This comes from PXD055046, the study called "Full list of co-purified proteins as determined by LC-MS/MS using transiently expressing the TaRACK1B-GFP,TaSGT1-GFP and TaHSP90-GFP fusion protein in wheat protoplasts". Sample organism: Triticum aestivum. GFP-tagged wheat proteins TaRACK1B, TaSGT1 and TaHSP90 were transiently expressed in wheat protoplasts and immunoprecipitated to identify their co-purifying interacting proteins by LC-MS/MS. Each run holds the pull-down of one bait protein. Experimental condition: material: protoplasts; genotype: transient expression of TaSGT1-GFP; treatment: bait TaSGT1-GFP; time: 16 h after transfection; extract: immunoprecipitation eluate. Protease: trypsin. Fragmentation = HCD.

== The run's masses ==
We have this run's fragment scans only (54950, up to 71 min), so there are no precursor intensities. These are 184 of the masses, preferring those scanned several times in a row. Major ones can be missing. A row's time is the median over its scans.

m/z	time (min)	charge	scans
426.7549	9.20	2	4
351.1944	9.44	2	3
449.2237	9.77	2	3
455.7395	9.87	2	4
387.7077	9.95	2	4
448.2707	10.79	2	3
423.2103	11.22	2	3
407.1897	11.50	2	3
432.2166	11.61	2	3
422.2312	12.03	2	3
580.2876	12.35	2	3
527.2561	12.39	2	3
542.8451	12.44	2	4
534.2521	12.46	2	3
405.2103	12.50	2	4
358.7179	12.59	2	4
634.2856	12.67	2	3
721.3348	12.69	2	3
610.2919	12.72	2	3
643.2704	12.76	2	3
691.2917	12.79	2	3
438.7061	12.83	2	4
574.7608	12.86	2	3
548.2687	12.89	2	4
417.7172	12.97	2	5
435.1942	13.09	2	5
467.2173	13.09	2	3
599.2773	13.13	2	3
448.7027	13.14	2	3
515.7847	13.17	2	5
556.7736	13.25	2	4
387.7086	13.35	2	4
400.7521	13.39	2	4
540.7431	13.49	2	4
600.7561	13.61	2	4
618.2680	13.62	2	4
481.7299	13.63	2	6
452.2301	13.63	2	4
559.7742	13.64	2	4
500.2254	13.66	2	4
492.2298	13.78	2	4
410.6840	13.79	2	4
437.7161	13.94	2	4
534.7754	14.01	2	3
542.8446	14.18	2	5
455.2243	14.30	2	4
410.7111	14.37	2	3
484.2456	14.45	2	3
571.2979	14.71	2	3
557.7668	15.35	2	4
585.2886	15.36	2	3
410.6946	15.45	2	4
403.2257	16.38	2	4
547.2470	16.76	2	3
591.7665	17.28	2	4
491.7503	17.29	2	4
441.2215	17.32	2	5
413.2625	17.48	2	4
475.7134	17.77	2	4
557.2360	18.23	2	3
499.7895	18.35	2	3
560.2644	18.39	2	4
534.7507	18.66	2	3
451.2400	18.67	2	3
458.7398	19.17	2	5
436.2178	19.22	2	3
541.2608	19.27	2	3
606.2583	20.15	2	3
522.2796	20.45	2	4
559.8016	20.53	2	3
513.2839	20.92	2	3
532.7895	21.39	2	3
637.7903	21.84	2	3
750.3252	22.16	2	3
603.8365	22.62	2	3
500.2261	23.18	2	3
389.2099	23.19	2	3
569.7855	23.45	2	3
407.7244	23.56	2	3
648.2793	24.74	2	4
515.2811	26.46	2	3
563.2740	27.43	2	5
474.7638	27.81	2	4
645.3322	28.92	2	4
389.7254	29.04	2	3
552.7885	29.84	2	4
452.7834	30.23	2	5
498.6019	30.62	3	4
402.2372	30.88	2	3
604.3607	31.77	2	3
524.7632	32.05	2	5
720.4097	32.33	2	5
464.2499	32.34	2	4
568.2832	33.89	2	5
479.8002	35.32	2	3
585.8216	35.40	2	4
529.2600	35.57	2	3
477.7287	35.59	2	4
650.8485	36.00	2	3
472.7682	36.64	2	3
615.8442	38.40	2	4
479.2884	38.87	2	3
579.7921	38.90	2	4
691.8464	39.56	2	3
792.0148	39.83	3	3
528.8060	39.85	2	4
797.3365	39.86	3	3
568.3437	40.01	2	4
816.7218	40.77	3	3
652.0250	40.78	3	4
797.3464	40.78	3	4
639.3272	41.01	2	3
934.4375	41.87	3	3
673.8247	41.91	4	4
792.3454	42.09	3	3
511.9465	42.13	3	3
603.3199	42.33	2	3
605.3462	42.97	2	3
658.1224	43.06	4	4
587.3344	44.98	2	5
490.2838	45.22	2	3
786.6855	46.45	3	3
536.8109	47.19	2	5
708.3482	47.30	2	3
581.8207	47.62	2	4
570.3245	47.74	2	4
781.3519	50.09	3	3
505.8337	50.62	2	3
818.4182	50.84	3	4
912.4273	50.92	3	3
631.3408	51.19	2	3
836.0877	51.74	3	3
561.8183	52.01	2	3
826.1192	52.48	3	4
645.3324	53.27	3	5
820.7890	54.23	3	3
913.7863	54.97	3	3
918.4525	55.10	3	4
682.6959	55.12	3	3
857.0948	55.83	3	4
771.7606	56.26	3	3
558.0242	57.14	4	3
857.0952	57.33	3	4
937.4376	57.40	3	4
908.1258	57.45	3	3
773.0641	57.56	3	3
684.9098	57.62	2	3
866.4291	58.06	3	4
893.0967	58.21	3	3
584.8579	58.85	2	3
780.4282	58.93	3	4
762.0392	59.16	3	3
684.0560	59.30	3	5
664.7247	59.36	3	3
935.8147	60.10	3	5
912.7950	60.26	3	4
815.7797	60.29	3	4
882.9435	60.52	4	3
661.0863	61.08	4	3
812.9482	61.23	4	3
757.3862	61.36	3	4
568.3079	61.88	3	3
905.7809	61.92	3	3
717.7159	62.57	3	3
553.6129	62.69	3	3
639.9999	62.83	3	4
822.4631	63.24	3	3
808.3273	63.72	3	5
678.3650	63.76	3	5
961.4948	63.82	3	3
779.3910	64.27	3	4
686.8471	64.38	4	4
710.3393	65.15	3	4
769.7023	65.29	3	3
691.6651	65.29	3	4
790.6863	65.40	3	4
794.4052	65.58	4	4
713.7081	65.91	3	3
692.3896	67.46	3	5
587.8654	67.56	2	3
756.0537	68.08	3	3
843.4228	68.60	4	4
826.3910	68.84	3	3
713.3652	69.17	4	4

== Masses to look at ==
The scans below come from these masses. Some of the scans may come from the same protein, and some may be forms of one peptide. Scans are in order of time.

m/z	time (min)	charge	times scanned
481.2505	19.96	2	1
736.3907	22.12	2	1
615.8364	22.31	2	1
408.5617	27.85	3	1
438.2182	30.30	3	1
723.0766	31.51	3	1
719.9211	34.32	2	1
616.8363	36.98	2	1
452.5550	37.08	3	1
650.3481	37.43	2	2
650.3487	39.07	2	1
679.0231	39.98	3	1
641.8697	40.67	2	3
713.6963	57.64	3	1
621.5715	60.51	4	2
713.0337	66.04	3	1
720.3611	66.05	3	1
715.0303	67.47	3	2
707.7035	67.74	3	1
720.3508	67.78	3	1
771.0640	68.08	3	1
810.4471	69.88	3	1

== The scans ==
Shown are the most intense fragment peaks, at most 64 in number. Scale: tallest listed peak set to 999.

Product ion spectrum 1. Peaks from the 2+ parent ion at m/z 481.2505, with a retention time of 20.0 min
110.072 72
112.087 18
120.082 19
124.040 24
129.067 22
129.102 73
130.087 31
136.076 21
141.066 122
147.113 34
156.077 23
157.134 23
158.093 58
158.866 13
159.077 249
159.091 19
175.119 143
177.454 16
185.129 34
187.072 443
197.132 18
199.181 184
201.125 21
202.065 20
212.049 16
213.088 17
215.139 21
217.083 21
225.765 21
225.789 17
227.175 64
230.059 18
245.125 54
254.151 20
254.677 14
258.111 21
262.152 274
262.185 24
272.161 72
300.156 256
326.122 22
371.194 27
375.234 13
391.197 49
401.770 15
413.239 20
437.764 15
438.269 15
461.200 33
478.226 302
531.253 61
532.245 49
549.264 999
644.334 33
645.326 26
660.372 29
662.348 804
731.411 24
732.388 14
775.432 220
Explained peaks: 175.119 y1; 262.152 y2; 391.197 y3; 478.226 y4; 549.264 y5; 662.348 y6; 775.432 y7; 187.072 b2; 300.156 b3; 413.239 b4; 158.093 y1-NH3; 245.125 y2-NH3; 461.200 y4-NH3; 531.253 y5-H2O; 644.334 y6-H2O; 645.326 y6-NH3; 159.077 a2; 272.161 a3; 157.134 IA-CO internal; 185.129 IA internal; 199.181 II-CO internal; 217.083 SE internal; 227.175 II internal; 112.087 imm(R-NH3)
Match: GEIIASESR, confident

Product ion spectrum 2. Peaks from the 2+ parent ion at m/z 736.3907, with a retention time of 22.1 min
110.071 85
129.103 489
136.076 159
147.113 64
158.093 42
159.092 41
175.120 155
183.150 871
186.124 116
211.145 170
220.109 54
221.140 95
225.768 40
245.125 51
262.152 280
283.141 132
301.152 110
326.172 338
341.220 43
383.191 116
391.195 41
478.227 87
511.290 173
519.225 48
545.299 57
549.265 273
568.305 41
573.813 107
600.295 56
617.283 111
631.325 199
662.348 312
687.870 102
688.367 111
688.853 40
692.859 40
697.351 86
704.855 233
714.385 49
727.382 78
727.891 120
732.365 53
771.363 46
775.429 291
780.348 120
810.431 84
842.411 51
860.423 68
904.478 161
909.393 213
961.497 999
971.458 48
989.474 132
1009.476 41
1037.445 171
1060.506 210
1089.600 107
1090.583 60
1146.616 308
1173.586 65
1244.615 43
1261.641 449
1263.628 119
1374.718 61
Compared with scan 1, the neutral mass is about 510.28 Da heavier. Shared peaks include scan 1's y1, y2, y3, y4, y5, y6 and y7. Moved by the same mass: that scan's b2 to 697.351 (b7 here), b3 to 810.431 (b8 here).
Explained peaks: 175.120 y1; 262.152 y2; 391.195 y3; 478.227 y4; 549.265 y5; 662.348 y6; 775.429 y7; 904.478 y8; 961.497 y9; 1089.600 y10; 545.299 y10^2+; 1146.616 y11; 573.813 y11^2+; 1261.641 y12; 631.325 y12^2+; 1374.718 y13; 687.870 y13^2+; 211.145 b2; 326.172 b3; 383.191 b4; 511.290 b5; 568.305 b6; 697.351 b7; 810.431 b8; 158.093 y1-NH3; 245.125 y2-NH3; 1244.615 y12-NH3; 183.150 a2; 727.382 prec-H2O^2+; 186.124 GK internal; 301.152 DGK internal; 688.367 y13^2+ M+1
Match: PIDGKGEIIASESR, confident

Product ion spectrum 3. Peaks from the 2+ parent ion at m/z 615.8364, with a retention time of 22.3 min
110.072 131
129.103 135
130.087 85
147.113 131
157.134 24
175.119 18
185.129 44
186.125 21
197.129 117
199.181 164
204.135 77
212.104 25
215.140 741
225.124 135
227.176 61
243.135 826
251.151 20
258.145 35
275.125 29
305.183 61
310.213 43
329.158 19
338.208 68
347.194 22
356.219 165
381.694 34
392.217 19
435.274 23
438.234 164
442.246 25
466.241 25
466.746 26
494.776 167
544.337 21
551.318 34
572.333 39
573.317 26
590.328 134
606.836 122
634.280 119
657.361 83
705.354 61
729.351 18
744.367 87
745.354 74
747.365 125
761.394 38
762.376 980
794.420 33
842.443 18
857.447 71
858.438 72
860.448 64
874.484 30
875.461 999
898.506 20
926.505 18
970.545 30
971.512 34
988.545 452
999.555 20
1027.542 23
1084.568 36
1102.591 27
Explained peaks: 147.113 y1; 204.135 y2; 305.183 y3; 590.328 y5; 705.354 y6; 762.376 y7; 381.694 y7^2+; 875.461 y8; 438.234 y8^2+; 988.545 y9; 494.776 y9^2+; 551.318 y10^2+; 243.135 b2; 356.219 b3; 926.505 b8; 1027.542 b9; 1084.568 b10; 129.103 y1-H2O; 130.087 y1-NH3; 186.125 y2-H2O; 744.367 y7-H2O; 745.354 y7-NH3; 857.447 y8-H2O; 858.438 y8-NH3; 971.512 y9-NH3; 225.124 b2-H2O; 338.208 b3-H2O; 215.140 a2; 898.506 a8; 999.555 a9; 606.836 prec-H2O^2+; 199.181 LI-CO internal; 227.176 LI internal; 329.158 GDR internal; 442.246 IGDR internal
Match: ELIIGDRETGK, confident

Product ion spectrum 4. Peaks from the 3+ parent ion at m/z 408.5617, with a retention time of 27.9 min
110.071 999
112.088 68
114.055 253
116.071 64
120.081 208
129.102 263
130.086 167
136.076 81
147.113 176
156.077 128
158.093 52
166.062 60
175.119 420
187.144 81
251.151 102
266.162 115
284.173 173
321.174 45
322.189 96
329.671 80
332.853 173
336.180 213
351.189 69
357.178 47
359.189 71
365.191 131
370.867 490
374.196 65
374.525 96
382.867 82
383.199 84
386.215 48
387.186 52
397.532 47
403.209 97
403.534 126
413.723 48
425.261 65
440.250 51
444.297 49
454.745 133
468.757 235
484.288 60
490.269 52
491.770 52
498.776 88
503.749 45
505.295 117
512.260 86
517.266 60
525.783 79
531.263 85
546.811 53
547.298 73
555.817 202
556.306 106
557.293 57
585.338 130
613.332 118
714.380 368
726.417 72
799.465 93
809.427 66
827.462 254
Explained peaks: 147.113 y1; 284.173 y2; 505.295 y8^2+; 555.817 y9^2+; 114.055 b1; 484.288 b4; 129.102 y1-H2O; 130.086 y1-NH3; 266.162 y2-H2O; 546.811 y9-H2O^2+; 110.071 imm(H); 112.088 imm(R-NH3)
Match: (+42.01)-ATLRVDEIHK, confident

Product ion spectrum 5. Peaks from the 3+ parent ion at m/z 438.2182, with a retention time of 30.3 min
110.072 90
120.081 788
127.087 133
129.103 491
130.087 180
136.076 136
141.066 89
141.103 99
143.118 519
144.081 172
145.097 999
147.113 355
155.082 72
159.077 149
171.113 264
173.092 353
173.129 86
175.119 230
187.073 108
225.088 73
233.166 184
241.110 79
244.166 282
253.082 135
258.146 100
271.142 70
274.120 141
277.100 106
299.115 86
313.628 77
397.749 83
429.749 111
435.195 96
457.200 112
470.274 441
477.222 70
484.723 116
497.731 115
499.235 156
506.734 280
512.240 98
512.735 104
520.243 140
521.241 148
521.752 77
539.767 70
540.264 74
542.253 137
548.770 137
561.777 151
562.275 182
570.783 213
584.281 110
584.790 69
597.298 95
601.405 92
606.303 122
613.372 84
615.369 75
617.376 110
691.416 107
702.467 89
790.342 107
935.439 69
Explained peaks: 147.113 y1; 570.783 y10^2+; 606.303 y11^2+; 173.092 b2; 129.103 y1-H2O; 130.087 y1-NH3; 258.146 y2-NH3; 477.222 y8-NH3^2+; 512.240 y9-H2O^2+; 512.735 y9-NH3^2+; 561.777 y10-H2O^2+; 562.275 y10-NH3^2+; 597.298 y11-H2O^2+; 155.082 b2-H2O; 145.097 a2; 244.166 a3
Match: TAVATDTILNQK with a calcium ion in place of two protons (+37.947 Da); the site is not settled, possible

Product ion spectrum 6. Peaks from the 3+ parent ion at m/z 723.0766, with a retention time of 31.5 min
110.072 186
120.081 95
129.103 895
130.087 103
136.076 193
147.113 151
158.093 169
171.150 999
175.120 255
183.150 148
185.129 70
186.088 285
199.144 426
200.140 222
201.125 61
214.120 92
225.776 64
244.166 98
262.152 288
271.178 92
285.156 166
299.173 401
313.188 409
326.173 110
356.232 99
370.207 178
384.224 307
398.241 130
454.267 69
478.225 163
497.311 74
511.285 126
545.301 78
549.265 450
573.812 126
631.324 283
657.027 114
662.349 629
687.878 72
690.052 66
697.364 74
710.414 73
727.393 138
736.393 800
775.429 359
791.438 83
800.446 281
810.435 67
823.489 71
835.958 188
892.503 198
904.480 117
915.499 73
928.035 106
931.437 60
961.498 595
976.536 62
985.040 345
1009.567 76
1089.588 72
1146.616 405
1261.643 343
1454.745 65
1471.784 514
Relative to scan 2, the neutral mass is about 695.44 Da heavier. Shared peaks include scan 2's y8, y9, y10, y10^2+, y11, y11^2+, y12 and y12^2+.
Explained peaks: 175.120 y1; 262.152 y2; 478.225 y4; 549.265 y5; 662.349 y6; 775.429 y7; 904.480 y8; 961.498 y9; 1089.588 y10; 545.301 y10^2+; 1146.616 y11; 573.812 y11^2+; 1261.643 y12; 631.324 y12^2+; 1471.784 y14; 736.393 y14^2+; 800.446 y15^2+; 835.958 y16^2+; 892.503 y17^2+; 985.040 y19^2+; 657.027 y19^3+; 690.052 y20^3+; 199.144 b2; 313.188 b3; 384.224 b4; 497.311 b5; 158.093 y1-NH3; 1454.745 y14-NH3; 727.393 y14-H2O^2+; 791.438 y15-H2O^2+; 976.536 y19-NH3^2+; 171.150 a2; 356.232 a4; 185.129 AL internal; 186.088 NA internal; 200.140 AK internal; 214.120 VN internal; 285.156 VNA internal; 299.173 NAL internal; 326.173 PID internal; 370.207 NALA internal; 398.241 VNAL internal; 454.267 KPID internal; 511.285 PIDGK internal
Match: VVNALAKPIDGKGEIIASESR, confident

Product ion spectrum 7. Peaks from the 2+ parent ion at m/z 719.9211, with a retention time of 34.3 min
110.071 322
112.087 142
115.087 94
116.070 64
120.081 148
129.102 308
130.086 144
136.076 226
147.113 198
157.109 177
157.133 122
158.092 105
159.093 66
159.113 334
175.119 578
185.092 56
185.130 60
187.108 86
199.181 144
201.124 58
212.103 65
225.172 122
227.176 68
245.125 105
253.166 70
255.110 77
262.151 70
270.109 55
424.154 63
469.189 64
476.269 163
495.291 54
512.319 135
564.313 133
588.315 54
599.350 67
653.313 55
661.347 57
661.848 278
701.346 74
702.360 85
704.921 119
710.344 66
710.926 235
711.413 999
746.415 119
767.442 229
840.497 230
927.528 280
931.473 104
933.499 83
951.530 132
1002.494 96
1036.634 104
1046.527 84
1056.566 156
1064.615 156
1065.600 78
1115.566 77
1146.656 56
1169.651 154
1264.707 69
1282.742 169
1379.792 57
Explained peaks: 175.119 y1; 262.151 y2; 840.497 y8; 927.528 y9; 1056.566 y10; 1169.651 y11; 1282.742 y12; 512.319 b4; 599.350 b5; 767.442 b7; 951.530 b9; 476.269 b9^2+; 1064.615 b10; 1264.707 b12; 157.109 y1-H2O; 158.092 y1-NH3; 245.125 y2-NH3; 253.166 b2-NH3; 495.291 b4-NH3; 710.926 prec-H2O^2+; 711.413 prec-NH3^2+; 185.092 SP internal; 199.181 LI-CO internal; 201.124 SI internal; 227.176 LI internal; 112.087 imm(R-NH3)
Match: RLIESPAPSIISR, confident

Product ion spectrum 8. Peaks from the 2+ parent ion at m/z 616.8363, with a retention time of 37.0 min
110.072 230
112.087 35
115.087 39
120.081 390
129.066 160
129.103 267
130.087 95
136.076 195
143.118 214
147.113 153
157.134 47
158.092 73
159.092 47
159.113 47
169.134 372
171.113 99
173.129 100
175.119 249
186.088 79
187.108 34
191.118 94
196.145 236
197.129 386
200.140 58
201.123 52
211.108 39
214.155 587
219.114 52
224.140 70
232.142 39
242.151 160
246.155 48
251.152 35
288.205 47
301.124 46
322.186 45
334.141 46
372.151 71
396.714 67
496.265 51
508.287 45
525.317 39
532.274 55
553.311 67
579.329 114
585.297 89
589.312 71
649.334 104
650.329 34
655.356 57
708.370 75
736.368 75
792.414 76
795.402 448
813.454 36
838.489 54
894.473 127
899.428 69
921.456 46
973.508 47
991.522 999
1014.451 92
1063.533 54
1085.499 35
Explained peaks: 175.119 y1; 232.142 y2; 508.287 y4; 579.329 y5; 708.370 y6; 795.402 y7; 894.473 y8; 991.522 y9; 496.265 y9^2+; 242.151 b2; 158.092 y1-NH3; 973.508 y9-H2O; 224.140 b2-H2O; 214.155 a2; 143.118 LG-CO internal; 159.113 VS-CO internal; 169.134 PV-CO internal; 171.113 LG internal; 187.108 VS internal; 197.129 PV internal; 112.087 imm(R-NH3); 136.076 imm(Y)
Match: QIPVSEAYLGR, confident

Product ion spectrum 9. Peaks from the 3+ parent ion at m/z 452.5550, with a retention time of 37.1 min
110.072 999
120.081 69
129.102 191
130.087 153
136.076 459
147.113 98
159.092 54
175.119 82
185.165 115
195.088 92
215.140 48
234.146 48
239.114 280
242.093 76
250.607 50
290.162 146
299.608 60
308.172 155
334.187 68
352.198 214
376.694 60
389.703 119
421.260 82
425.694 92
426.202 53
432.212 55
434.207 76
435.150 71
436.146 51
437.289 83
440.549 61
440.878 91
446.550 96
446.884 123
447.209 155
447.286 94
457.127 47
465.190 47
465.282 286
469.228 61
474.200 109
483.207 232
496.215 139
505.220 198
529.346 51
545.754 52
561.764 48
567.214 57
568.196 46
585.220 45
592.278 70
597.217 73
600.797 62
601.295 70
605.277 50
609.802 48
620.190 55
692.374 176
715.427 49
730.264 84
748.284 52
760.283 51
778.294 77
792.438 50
Explained peaks: 147.113 y1; 234.146 y2; 250.607 y4^2+; 778.294 y6; 609.802 y10^2+; 239.114 b2; 352.198 b3; 465.282 b4; 505.220 b8^2+; 561.764 b9^2+; 605.277 b10^2+; 129.102 y1-H2O; 130.087 y1-NH3; 242.093 y4-NH3^2+; 597.217 y5-H2O; 299.608 y5-NH3^2+; 760.283 y6-H2O; 600.797 y10-H2O^2+; 334.187 b3-H2O; 496.215 b8-H2O^2+; 437.289 a4; 446.550 prec-H2O^3+; 446.884 prec-NH3^3+; 215.140 TL internal; 110.072 imm(H); 136.076 imm(Y); 601.295 y10-H2O^2+ M+1
Match: HTLIIYDDLSK, carrying a calcium ion in place of two protons (+37.947 Da) at an undetermined site, probable

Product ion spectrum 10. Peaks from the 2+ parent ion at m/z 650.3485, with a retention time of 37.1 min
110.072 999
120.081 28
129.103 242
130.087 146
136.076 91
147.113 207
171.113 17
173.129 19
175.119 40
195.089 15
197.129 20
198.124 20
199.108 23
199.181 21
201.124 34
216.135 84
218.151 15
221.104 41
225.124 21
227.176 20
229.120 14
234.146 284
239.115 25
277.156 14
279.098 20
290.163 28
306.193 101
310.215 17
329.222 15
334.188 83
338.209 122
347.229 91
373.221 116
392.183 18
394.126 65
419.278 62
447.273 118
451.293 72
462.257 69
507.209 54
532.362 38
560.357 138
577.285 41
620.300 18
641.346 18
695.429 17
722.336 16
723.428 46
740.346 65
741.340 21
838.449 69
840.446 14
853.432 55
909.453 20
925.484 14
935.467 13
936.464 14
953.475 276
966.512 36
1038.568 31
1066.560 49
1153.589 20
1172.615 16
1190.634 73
Explained peaks: 147.113 y1; 234.146 y2; 347.229 y3; 462.257 y4; 577.285 y5; 740.346 y6; 853.432 y7; 966.512 y8; 221.104 b2; 334.188 b3; 447.273 b4; 560.357 b5; 723.428 b6; 838.449 b7; 953.475 b8; 1066.560 b9; 1153.589 b10; 129.103 y1-H2O; 130.087 y1-NH3; 216.135 y2-H2O; 329.222 y3-H2O; 722.336 y6-H2O; 935.467 b8-H2O; 306.193 a3; 419.278 a4; 532.362 a5; 695.429 a6; 925.484 a8; 1038.568 a9; 641.346 prec-H2O^2+; 173.129 LS-CO internal; 197.129 T(-18.01)L internal; 199.181 LI-CO internal; 201.124 LS internal; 227.176 LI internal; 229.120 DL internal; 277.156 IY internal; 279.098 YD internal; 310.215 T(-18.01)LI internal; 392.183 IYD internal; 394.126 YDD internal; 507.209 IYDD internal; 110.072 imm(H); 136.076 imm(Y); 936.464 b8-H2O M+1
Match: HT(-18.01)LIIYDDLSK, likely

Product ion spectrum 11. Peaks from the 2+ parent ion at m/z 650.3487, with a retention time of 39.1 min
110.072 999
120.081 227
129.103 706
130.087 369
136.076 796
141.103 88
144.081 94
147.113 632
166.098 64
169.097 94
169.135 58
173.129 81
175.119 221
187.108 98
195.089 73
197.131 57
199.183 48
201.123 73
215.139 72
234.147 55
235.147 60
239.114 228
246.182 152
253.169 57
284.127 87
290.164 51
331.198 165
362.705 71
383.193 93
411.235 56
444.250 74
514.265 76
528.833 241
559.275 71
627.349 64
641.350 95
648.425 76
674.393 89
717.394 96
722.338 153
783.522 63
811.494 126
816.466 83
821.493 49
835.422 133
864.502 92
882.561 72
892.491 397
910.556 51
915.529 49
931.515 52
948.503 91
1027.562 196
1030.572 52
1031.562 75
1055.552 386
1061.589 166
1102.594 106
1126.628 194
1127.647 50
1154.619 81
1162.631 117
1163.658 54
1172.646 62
Compared with scan 9, this peptide measures about 55.96 Da lighter. Shared peaks include that scan's b2, y1 and y2. Moved by the same mass: scan 9's y6 to 722.338.
Explained peaks: 147.113 y1; 234.147 y2; 444.250 y4; 559.275 y5; 722.338 y6; 835.422 y7; 948.503 y8; 1061.589 y9; 1162.631 y10; 239.114 b2; 129.103 y1-H2O; 130.087 y1-NH3; 641.350 prec-H2O^2+; 173.129 LS-CO internal; 197.131 TL-H2O internal; 201.123 LS internal; 215.139 TL internal; 110.072 imm(H); 136.076 imm(Y)
Match: HTLIIYDD(-18.01)LSK, likely; else HTLIIYD(-18.01)DLSK, unlikely; else HTLIIYDDLS(-18.01)K, unlikely

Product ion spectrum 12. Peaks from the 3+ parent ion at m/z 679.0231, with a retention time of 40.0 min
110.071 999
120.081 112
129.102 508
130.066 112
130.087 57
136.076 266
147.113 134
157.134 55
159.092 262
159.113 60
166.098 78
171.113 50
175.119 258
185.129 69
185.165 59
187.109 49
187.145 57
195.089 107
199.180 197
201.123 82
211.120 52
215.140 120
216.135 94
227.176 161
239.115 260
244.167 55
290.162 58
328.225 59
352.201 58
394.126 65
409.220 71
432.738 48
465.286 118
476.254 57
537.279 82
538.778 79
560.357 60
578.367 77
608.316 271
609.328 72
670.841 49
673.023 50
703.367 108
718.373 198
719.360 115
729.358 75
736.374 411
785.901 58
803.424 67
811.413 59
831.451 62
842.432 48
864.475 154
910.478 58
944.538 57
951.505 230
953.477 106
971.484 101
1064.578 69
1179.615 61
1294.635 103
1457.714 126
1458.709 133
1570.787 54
Relative to scan 9, the neutral mass is about 679.40 Da heavier. The peaks in common include scan 9's b2, b3 and b4. Shifted by that mass: scan 9's y6 to 1457.714 (y12 here).
Explained peaks: 175.119 y1; 409.220 y3; 537.279 y4; 608.316 y5; 736.374 y6; 864.475 y7; 432.738 y7^2+; 951.505 y8; 476.254 y8^2+; 1064.578 y9; 1179.615 y10; 1294.635 y11; 1457.714 y12; 729.358 y12^2+; 1570.787 y13; 785.901 y13^2+; 842.432 y14^2+; 239.115 b2; 352.201 b3; 465.286 b4; 578.367 b5; 971.484 b8; 560.357 b5-H2O; 953.477 b8-H2O; 211.120 a2; 673.023 prec-H2O^3+; 187.145 TL-CO internal; 199.180 LI-CO internal; 201.123 LS internal; 215.140 TL internal; 216.135 SK internal; 227.176 LI internal; 328.225 TLI internal; 394.126 YDD internal; 110.071 imm(H); 136.076 imm(Y); 1458.709 y12 M+1
Match: HTLIIYDDLSKQAQAYR, confident

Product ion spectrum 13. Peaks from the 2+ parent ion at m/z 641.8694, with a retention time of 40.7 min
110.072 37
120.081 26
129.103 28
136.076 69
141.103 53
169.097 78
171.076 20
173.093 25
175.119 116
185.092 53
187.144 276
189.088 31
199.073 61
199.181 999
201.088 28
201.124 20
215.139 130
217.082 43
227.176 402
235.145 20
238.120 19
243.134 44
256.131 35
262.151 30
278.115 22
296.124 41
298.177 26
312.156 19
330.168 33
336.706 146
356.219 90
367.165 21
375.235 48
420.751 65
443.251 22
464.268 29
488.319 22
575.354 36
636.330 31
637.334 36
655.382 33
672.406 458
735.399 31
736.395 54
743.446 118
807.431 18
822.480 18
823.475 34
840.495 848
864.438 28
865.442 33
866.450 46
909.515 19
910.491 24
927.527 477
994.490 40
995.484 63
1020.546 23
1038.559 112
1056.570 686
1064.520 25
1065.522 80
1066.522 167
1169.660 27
Against scan 7, this peptide measures about 156.10 Da lighter. Shared peaks include scan 7's y1, y2, y8, y9, y10 and y11. Moved by the same mass: that scan's b4 to 356.219 (b3 here), b5 to 443.251 (b4 here).
Explained peaks: 175.119 y1; 262.151 y2; 375.235 y3; 488.319 y4; 575.354 y5; 672.406 y6; 336.706 y6^2+; 743.446 y7; 840.495 y8; 420.751 y8^2+; 927.527 y9; 464.268 y9^2+; 1056.570 y10; 1169.660 y11; 227.176 b2; 356.219 b3; 443.251 b4; 655.382 y6-NH3; 822.480 y8-H2O; 823.475 y8-NH3; 909.515 y9-H2O; 1038.559 y10-H2O; 199.181 a2; 141.103 PA-CO internal; 169.097 PA internal; 185.092 SP internal; 189.088 ES-CO internal; 199.073 ES-H2O internal; 201.124 SI internal; 215.139 IE-CO internal; 217.082 ES internal; 238.120 SPA-H2O internal; 243.134 IE internal; 256.131 SPA internal; 298.177 PSI internal; 312.156 IES-H2O internal; 330.168 IES internal
Match: LIESPAPSIISR, confident

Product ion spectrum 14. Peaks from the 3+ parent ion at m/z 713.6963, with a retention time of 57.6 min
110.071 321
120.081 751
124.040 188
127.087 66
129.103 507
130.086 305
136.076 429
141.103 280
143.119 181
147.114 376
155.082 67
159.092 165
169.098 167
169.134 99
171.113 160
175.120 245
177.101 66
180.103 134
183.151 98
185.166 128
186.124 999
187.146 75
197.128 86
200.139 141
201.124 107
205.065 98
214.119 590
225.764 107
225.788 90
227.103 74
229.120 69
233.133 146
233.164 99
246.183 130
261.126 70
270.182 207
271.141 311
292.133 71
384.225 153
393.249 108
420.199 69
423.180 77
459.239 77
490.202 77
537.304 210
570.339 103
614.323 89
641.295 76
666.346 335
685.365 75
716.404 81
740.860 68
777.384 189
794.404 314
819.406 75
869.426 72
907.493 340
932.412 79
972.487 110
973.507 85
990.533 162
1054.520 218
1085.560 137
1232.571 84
Explained peaks: 147.114 y1; 246.183 y2; 393.249 y3; 197.128 y3^2+; 537.304 y5; 666.346 y6; 794.404 y7; 907.493 y8; 1054.520 y9; 214.119 b2; 271.141 b3; 384.225 b4; 972.487 b10; 1085.560 b11; 129.103 y1-H2O; 130.086 y1-NH3; 777.384 y7-NH3; 990.533 y9-CH4SO; 869.426 y16-H2O^2+; 186.124 a2; 143.119 GI-CO internal; 171.113 GI internal; 205.065 M(+15.99)G internal; 233.133 LM(+15.99)-CO internal; 261.126 LM(+15.99) internal; 270.182 VGI internal; 120.081 imm(F)
Match: NVGIVLM(+15.99)GDGLM(+15.99)IQEGSFVK, confident

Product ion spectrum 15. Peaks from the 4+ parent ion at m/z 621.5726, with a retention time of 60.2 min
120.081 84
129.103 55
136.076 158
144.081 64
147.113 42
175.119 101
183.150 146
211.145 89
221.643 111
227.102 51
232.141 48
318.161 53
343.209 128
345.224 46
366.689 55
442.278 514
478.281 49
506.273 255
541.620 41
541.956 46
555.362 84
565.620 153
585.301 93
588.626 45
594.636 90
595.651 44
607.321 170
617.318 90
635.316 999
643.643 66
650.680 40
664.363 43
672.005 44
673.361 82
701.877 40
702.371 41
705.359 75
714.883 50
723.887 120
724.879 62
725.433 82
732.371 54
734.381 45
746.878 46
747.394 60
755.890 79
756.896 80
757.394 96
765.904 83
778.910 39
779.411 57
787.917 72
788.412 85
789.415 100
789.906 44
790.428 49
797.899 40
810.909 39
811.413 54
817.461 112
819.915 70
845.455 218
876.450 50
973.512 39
Explained peaks: 175.119 y1; 232.141 y2; 345.224 y3; 442.278 y4; 221.643 y4^2+; 555.362 y5; 705.359 y13^2+; 755.890 y14^2+; 819.915 y15^2+; 876.450 y16^2+; 343.209 b3; 506.273 b4; 635.316 b5; 318.161 b5^2+; 732.371 b6; 366.689 b6^2+; 845.455 b7; 973.512 b8; 725.433 y7-CH4SO; 723.887 y14-CH4SO^2+; 746.878 y14-H2O^2+; 787.917 y15-CH4SO^2+; 810.909 y15-H2O^2+; 811.413 y15-NH3^2+; 478.281 a4; 607.321 a5; 817.461 a7; 617.318 prec-NH3^4+; 183.150 PL-CO internal; 211.145 PL internal; 227.102 EP internal; 136.076 imm(Y); 788.412 y15-CH4SO^2+ M+1
Match: RSVYEPLQTGLIAIDSM(+15.99)IPIGR plus a potassium ion in place of a proton (+37.956 Da), site not determined, probable

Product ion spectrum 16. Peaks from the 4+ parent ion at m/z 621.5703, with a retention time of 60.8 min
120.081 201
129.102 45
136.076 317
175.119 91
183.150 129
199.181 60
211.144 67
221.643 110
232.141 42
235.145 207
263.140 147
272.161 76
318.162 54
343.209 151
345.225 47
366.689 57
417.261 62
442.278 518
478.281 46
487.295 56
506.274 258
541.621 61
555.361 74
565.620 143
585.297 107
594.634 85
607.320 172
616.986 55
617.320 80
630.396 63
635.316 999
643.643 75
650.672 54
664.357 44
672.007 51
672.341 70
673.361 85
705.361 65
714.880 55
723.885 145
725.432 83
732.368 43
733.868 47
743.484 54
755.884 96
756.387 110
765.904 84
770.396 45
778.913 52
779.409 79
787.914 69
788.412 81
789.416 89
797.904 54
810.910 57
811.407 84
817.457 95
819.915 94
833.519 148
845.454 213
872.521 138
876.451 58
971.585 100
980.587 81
The same precursor as scan 15. A modification may sit on another residue here, which would move the fragments between the two sites. Shared peaks include scan 15's y3, y4, y4^2+, y5, y13^2+, y14^2+, y15^2+ and y16^2+.
Explained peaks: 175.119 y1; 232.141 y2; 345.225 y3; 442.278 y4; 221.643 y4^2+; 555.361 y5; 705.361 y13^2+; 755.884 y14^2+; 819.915 y15^2+; 876.451 y16^2+; 343.209 b3; 506.274 b4; 635.316 b5; 318.162 b5^2+; 732.368 b6; 366.689 b6^2+; 845.454 b7; 725.432 y7-CH4SO; 673.361 y13-CH4SO^2+; 723.885 y14-CH4SO^2+; 787.914 y15-CH4SO^2+; 810.910 y15-H2O^2+; 811.407 y15-NH3^2+; 478.281 a4; 607.320 a5; 817.457 a7; 617.320 prec-NH3^4+; 183.150 PL-CO internal; 211.144 PL internal; 235.145 VY-CO internal; 263.140 VY internal; 272.161 TGL internal; 136.076 imm(Y); 756.387 y14^2+ M+1; 788.412 y15-CH4SO^2+ M+1
Match: RSVYEPLQTGLIAIDSM(+15.99)IPIGR with a calcium ion in place of two protons (+37.947 Da) (unlocalised), probable

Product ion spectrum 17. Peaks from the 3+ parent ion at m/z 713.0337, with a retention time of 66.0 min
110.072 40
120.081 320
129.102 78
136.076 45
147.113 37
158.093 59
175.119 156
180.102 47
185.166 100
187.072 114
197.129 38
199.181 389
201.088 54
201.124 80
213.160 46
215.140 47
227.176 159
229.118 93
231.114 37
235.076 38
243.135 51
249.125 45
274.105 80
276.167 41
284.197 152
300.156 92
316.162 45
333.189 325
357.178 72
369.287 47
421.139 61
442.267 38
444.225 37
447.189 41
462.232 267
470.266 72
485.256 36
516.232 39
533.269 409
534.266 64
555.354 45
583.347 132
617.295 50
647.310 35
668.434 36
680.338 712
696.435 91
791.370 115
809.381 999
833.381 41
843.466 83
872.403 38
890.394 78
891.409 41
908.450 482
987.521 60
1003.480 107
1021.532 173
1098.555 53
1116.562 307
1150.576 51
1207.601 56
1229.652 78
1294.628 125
Explained peaks: 175.119 y1; 276.167 y2; 333.189 y3; 462.232 y4; 533.269 y5; 680.338 y6; 809.381 y7; 908.450 y8; 1021.532 y9; 1150.576 y10; 1207.601 y11; 1294.628 y12; 227.176 b2; 284.197 b3; 583.347 b6; 696.435 b7; 843.466 b8; 987.521 b10; 1116.562 b11; 1229.652 b12; 158.093 y1-NH3; 316.162 y3-NH3; 444.225 y4-H2O; 791.370 y7-H2O; 1098.555 b11-H2O; 199.181 a2; 555.354 a6; 668.434 a7; 185.166 LV-CO internal; 187.072 GE internal; 201.088 AE internal; 201.124 VE-CO internal; 213.160 LV internal; 215.140 EI-CO internal; 229.118 VE internal; 235.076 M(+15.99)S internal; 243.135 EI internal; 274.105 SGE internal; 300.156 LGE internal; 357.178 GLGE internal; 421.139 M(+15.99)SGE internal; 447.189 GEIM(+15.99) internal; 120.081 imm(F)
Match: IIGLGEIM(+15.99)SGELVEFAEGTR, confident

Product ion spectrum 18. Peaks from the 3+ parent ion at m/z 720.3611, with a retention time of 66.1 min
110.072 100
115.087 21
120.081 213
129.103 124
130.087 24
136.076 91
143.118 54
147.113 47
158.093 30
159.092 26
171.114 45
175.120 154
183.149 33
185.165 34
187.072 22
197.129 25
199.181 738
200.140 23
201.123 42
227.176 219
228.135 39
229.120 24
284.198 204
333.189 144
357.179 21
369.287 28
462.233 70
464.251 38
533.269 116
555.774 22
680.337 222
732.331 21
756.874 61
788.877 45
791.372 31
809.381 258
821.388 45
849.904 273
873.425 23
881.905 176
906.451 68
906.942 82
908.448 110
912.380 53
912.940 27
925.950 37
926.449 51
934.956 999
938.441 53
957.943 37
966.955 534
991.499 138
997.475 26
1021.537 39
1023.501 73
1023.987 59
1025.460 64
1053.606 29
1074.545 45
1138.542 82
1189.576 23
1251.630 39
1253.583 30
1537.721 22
Relative to scan 17, the neutral mass is about 21.98 Da heavier. Shared peaks include scan 17's y1, y3, y4, y5, y6, y7, y8 and y9. Shifted by that mass: scan 17's b11 to 1138.542, b12 to 1251.630.
Explained peaks: 175.120 y1; 333.189 y3; 462.233 y4; 533.269 y5; 680.337 y6; 809.381 y7; 908.448 y8; 1021.537 y9; 732.331 y13^2+; 788.877 y14^2+; 881.905 y16^2+; 938.441 y17^2+; 966.955 y18^2+; 1023.501 y19^2+; 227.176 b2; 284.198 b3; 1138.542 b11; 1251.630 b12; 158.093 y1-NH3; 791.372 y7-H2O; 756.874 y14-CH4SO^2+; 849.904 y16-CH4SO^2+; 906.451 y17-CH4SO^2+; 934.956 y18-CH4SO^2+; 957.943 y18-H2O^2+; 991.499 y19-CH4SO^2+; 1074.545 b11-CH4SO; 199.181 a2; 143.118 IG-CO internal; 171.114 IG internal; 187.072 GE internal; 201.123 VE-CO internal; 228.135 GLG internal; 229.120 VE internal; 357.179 GLGE internal; 120.081 imm(F)
Match: IIGLGEIM(+15.99)SGELVEFAEGTR + a sodium ion in place of a proton (+21.982 Da) (site open), probable

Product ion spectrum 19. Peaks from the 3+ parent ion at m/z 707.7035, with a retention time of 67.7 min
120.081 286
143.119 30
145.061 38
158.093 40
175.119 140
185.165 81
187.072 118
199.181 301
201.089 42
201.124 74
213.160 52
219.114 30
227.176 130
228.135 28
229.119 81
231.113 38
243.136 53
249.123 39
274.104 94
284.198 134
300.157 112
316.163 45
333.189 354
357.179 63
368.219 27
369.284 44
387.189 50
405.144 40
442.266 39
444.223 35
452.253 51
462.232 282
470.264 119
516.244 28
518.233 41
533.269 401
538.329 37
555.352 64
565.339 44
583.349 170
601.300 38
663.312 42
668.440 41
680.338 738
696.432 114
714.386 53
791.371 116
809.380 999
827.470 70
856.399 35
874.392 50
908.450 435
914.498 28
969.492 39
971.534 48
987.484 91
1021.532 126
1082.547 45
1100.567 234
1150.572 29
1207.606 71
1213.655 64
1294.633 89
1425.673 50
Compared with scan 17, the neutral mass is about 15.99 Da lighter. Shared peaks include that scan's y5, y6, y7, y8, y9, y10, y11 and y12. Moved by the same mass: that scan's b8 to 827.470, b10 to 971.534, b11 to 1100.567, b12 to 1213.655.
Explained peaks: 175.119 y1; 333.189 y3; 462.232 y4; 533.269 y5; 680.338 y6; 809.380 y7; 908.450 y8; 1021.532 y9; 1150.572 y10; 1207.606 y11; 1294.633 y12; 1425.673 y13; 227.176 b2; 284.198 b3; 583.349 b6; 696.432 b7; 827.470 b8; 914.498 b9; 971.534 b10; 1100.567 b11; 1213.655 b12; 158.093 y1-NH3; 316.163 y3-NH3; 444.223 y4-H2O; 516.244 y5-NH3; 663.312 y6-NH3; 791.371 y7-H2O; 565.339 b6-H2O; 199.181 a2; 555.352 a6; 668.440 a7; 145.061 SG internal; 185.165 LV-CO internal; 187.072 GE internal; 201.089 AE internal; 201.124 VE-CO internal; 213.160 LV internal; 219.114 FA internal; 228.135 GLG internal; 229.119 VE internal; 243.136 EI internal; 274.104 SGE internal; 300.157 LGE internal; 357.179 GLGE internal; 387.189 SGEL internal; 405.144 MSGE internal; 120.081 imm(F)
Match: IIGLGEIMSGELVEFAEGTR, confident

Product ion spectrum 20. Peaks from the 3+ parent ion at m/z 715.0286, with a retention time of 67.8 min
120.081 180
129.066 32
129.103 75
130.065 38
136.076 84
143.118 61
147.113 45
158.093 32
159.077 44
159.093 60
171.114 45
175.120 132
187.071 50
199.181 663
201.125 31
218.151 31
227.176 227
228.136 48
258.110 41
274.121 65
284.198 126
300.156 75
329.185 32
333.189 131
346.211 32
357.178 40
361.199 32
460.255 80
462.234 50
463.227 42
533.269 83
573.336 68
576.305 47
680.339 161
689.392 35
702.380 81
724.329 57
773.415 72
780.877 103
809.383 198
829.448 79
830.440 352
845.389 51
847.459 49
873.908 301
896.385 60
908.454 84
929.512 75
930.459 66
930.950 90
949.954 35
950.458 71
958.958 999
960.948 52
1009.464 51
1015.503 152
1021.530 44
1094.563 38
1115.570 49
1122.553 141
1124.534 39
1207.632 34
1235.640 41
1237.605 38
Against scan 18, this peptide measures about 16.00 Da lighter. Recurring here: scan 18's y1, y3, y4, y5, y6, y7, y8 and y9. Shifted by that mass, divided by the ion's charge: that scan's b11 to 1122.553, b12 to 1235.640, y13^2+ to 724.329, y14^2+ to 780.877, y16^2+ to 873.908.
Explained peaks: 175.120 y1; 333.189 y3; 462.234 y4; 533.269 y5; 680.339 y6; 809.383 y7; 908.454 y8; 1021.530 y9; 724.329 y13^2+; 780.877 y14^2+; 845.389 y15^2+; 873.908 y16^2+; 930.459 y17^2+; 958.958 y18^2+; 1015.503 y19^2+; 227.176 b2; 284.198 b3; 1122.553 b11; 1235.640 b12; 158.093 y1-NH3; 949.954 y18-H2O^2+; 950.458 y18-NH3^2+; 199.181 a2; 1094.563 a11; 143.118 IG-CO internal; 159.077 GT internal; 171.114 IG internal; 187.071 GE internal; 228.136 GLG internal; 258.110 AEG internal; 300.156 LGE internal; 357.178 GLGE internal; 120.081 imm(F)
Match: IIGLGEIMSGELVEFAEGTR + a sodium ion in place of a proton (+21.982 Da) (site open), probable

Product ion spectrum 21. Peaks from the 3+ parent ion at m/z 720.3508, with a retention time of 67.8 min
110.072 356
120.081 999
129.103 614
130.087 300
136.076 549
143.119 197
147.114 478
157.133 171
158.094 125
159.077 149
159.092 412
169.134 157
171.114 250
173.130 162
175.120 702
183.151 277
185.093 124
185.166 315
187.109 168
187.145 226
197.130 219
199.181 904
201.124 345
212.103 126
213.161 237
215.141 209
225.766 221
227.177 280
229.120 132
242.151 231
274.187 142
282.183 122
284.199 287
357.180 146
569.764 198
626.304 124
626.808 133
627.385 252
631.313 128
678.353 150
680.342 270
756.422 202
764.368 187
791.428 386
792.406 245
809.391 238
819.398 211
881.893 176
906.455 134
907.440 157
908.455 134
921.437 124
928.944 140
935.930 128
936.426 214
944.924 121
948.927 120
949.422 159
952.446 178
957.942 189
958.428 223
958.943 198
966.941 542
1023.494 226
Explained peaks: 175.120 y1; 680.342 y6; 809.391 y7; 908.455 y8; 881.893 y16^2+; 966.941 y18^2+; 1023.494 y19^2+; 227.177 b2; 284.199 b3; 952.446 b9; 158.094 y1-NH3; 957.942 y18-H2O^2+; 958.428 y18-NH3^2+; 199.181 a2; 120.081 imm(F)
Match: IIGLGEIMSGELVEFAEGTR and a calcium ion in place of two protons (+37.947 Da), position not fixed by the fragments, possible

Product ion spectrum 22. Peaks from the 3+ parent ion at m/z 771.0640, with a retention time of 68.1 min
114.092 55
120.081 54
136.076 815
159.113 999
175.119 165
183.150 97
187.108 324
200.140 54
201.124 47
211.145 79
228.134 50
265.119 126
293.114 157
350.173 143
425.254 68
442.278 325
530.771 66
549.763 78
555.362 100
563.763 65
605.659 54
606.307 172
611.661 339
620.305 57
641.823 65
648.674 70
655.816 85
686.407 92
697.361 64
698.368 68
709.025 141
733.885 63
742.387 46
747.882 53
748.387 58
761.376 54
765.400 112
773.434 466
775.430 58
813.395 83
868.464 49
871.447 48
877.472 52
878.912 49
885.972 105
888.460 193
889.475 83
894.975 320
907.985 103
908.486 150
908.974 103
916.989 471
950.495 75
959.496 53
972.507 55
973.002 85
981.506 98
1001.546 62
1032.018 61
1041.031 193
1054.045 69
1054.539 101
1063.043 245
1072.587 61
Explained peaks: 175.119 y1; 442.278 y4; 555.362 y5; 686.407 y6; 773.434 y7; 916.989 y17^2+; 981.506 y18^2+; 1063.043 y19^2+; 187.108 b2; 350.173 b3; 425.254 y4-NH3; 907.985 y17-H2O^2+; 908.486 y17-NH3^2+; 972.507 y18-H2O^2+; 973.002 y18-NH3^2+; 1054.045 y19-H2O^2+; 1054.539 y19-NH3^2+; 159.113 a2; 765.400 prec-NH3^3+; 183.150 IP-CO internal; 211.145 IP internal; 265.119 YE-CO internal; 293.114 YE internal; 136.076 imm(Y)
Match: SVYEP(+15.99)LQTGLIAIDSMIPIGR with a sodium ion in place of a proton (+21.982 Da) (unlocalised), unlikely

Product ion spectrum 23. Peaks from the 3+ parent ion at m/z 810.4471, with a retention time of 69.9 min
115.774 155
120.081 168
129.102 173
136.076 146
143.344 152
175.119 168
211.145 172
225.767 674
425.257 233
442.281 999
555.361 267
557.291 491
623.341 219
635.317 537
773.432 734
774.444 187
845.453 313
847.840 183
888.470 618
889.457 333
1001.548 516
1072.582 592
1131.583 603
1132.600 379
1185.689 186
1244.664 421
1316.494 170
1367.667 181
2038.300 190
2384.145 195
Relative to scan 16, the neutral mass is about 53.93 Da lighter. Recurring here: that scan's b5, b7, y1, y4 and y5.
Explained peaks: 175.119 y1; 442.281 y4; 555.361 y5; 773.432 y7; 888.470 y8; 1001.548 y9; 1072.582 y10; 635.317 b5; 845.453 b7; 1131.583 b10; 1244.664 b11; 425.257 y4-NH3; 557.291 b10-H2O^2+; 211.145 PL internal; 136.076 imm(Y)
Match: RSVYEPLQTGLIAIDSMIPIGR, confident

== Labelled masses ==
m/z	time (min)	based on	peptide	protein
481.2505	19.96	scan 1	GEIIASESR	atpA
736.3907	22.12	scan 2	PIDGKGEIIASESR	atpA
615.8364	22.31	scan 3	ELIIGDRETGK	atpA (or a close relative)
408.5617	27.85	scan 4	(+42.01)-ATLRVDEIHK	atpA
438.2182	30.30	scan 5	TAVATDTILNQK and a calcium ion in place of two protons (+37.947 Da), position not fixed by the fragments (only a guess)	atpA, if the peptide is right
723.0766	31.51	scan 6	VVNALAKPIDGKGEIIASESR	atpA
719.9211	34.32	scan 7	RLIESPAPSIISR	atpA
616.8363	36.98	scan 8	QIPVSEAYLGR	atpA
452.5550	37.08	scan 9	HTLIIYDDLSK and a calcium ion in place of two protons (+37.947 Da), position not fixed by the fragments	atpA
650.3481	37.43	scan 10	HT(-18.01)LIIYDDLSK (uncertain)	atpA, if the peptide is right
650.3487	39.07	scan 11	HTLIIYDD(-18.01)LSK (site uncertain)	atpA
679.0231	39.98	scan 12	HTLIIYDDLSKQAQAYR	atpA
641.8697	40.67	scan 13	LIESPAPSIISR	atpA
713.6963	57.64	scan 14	NVGIVLM(+15.99)GDGLM(+15.99)IQEGSFVK	atpA
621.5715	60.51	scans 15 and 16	RSVYEPLQTGLIAIDSM(+15.99)IPIGR plus a calcium ion in place of two protons (+37.947 Da), site not determined	atpA
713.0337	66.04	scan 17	IIGLGEIM(+15.99)SGELVEFAEGTR	atpA
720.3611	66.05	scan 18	IIGLGEIM(+15.99)SGELVEFAEGTR with a sodium ion in place of a proton (+21.982 Da); the site is not settled	atpA
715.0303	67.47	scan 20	IIGLGEIMSGELVEFAEGTR + a sodium ion in place of a proton (+21.982 Da) (site open)	atpA
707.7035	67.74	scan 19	IIGLGEIMSGELVEFAEGTR	atpA
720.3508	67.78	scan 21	IIGLGEIMSGELVEFAEGTR with a calcium ion in place of two protons (+37.947 Da) (unlocalised) (only a guess)	atpA, if the peptide is right
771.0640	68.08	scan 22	SVYEP(+15.99)LQTGLIAIDSMIPIGR with a sodium ion in place of a proton (+21.982 Da); the site is not settled (only a guess)	atpA, if the peptide is right
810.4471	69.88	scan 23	RSVYEPLQTGLIAIDSMIPIGR	atpA

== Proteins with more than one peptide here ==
- Scans 1, 2, 3, 4, 6, 7, 8, 9, 11, 12, 13, 14, 15, 16, 17, 18, 19, 20 and 23: 13 peptides of ATP synthase subunit alpha, chloroplastic (atpA, P12112). These scans cover residues 2-11, 42-61, 71-90, 97-162, 166-176 and 256-272 of its 504 residues. 1 of the peptides could also come from a close relative. Scans 5, 10, 21 and 22 may belong here too.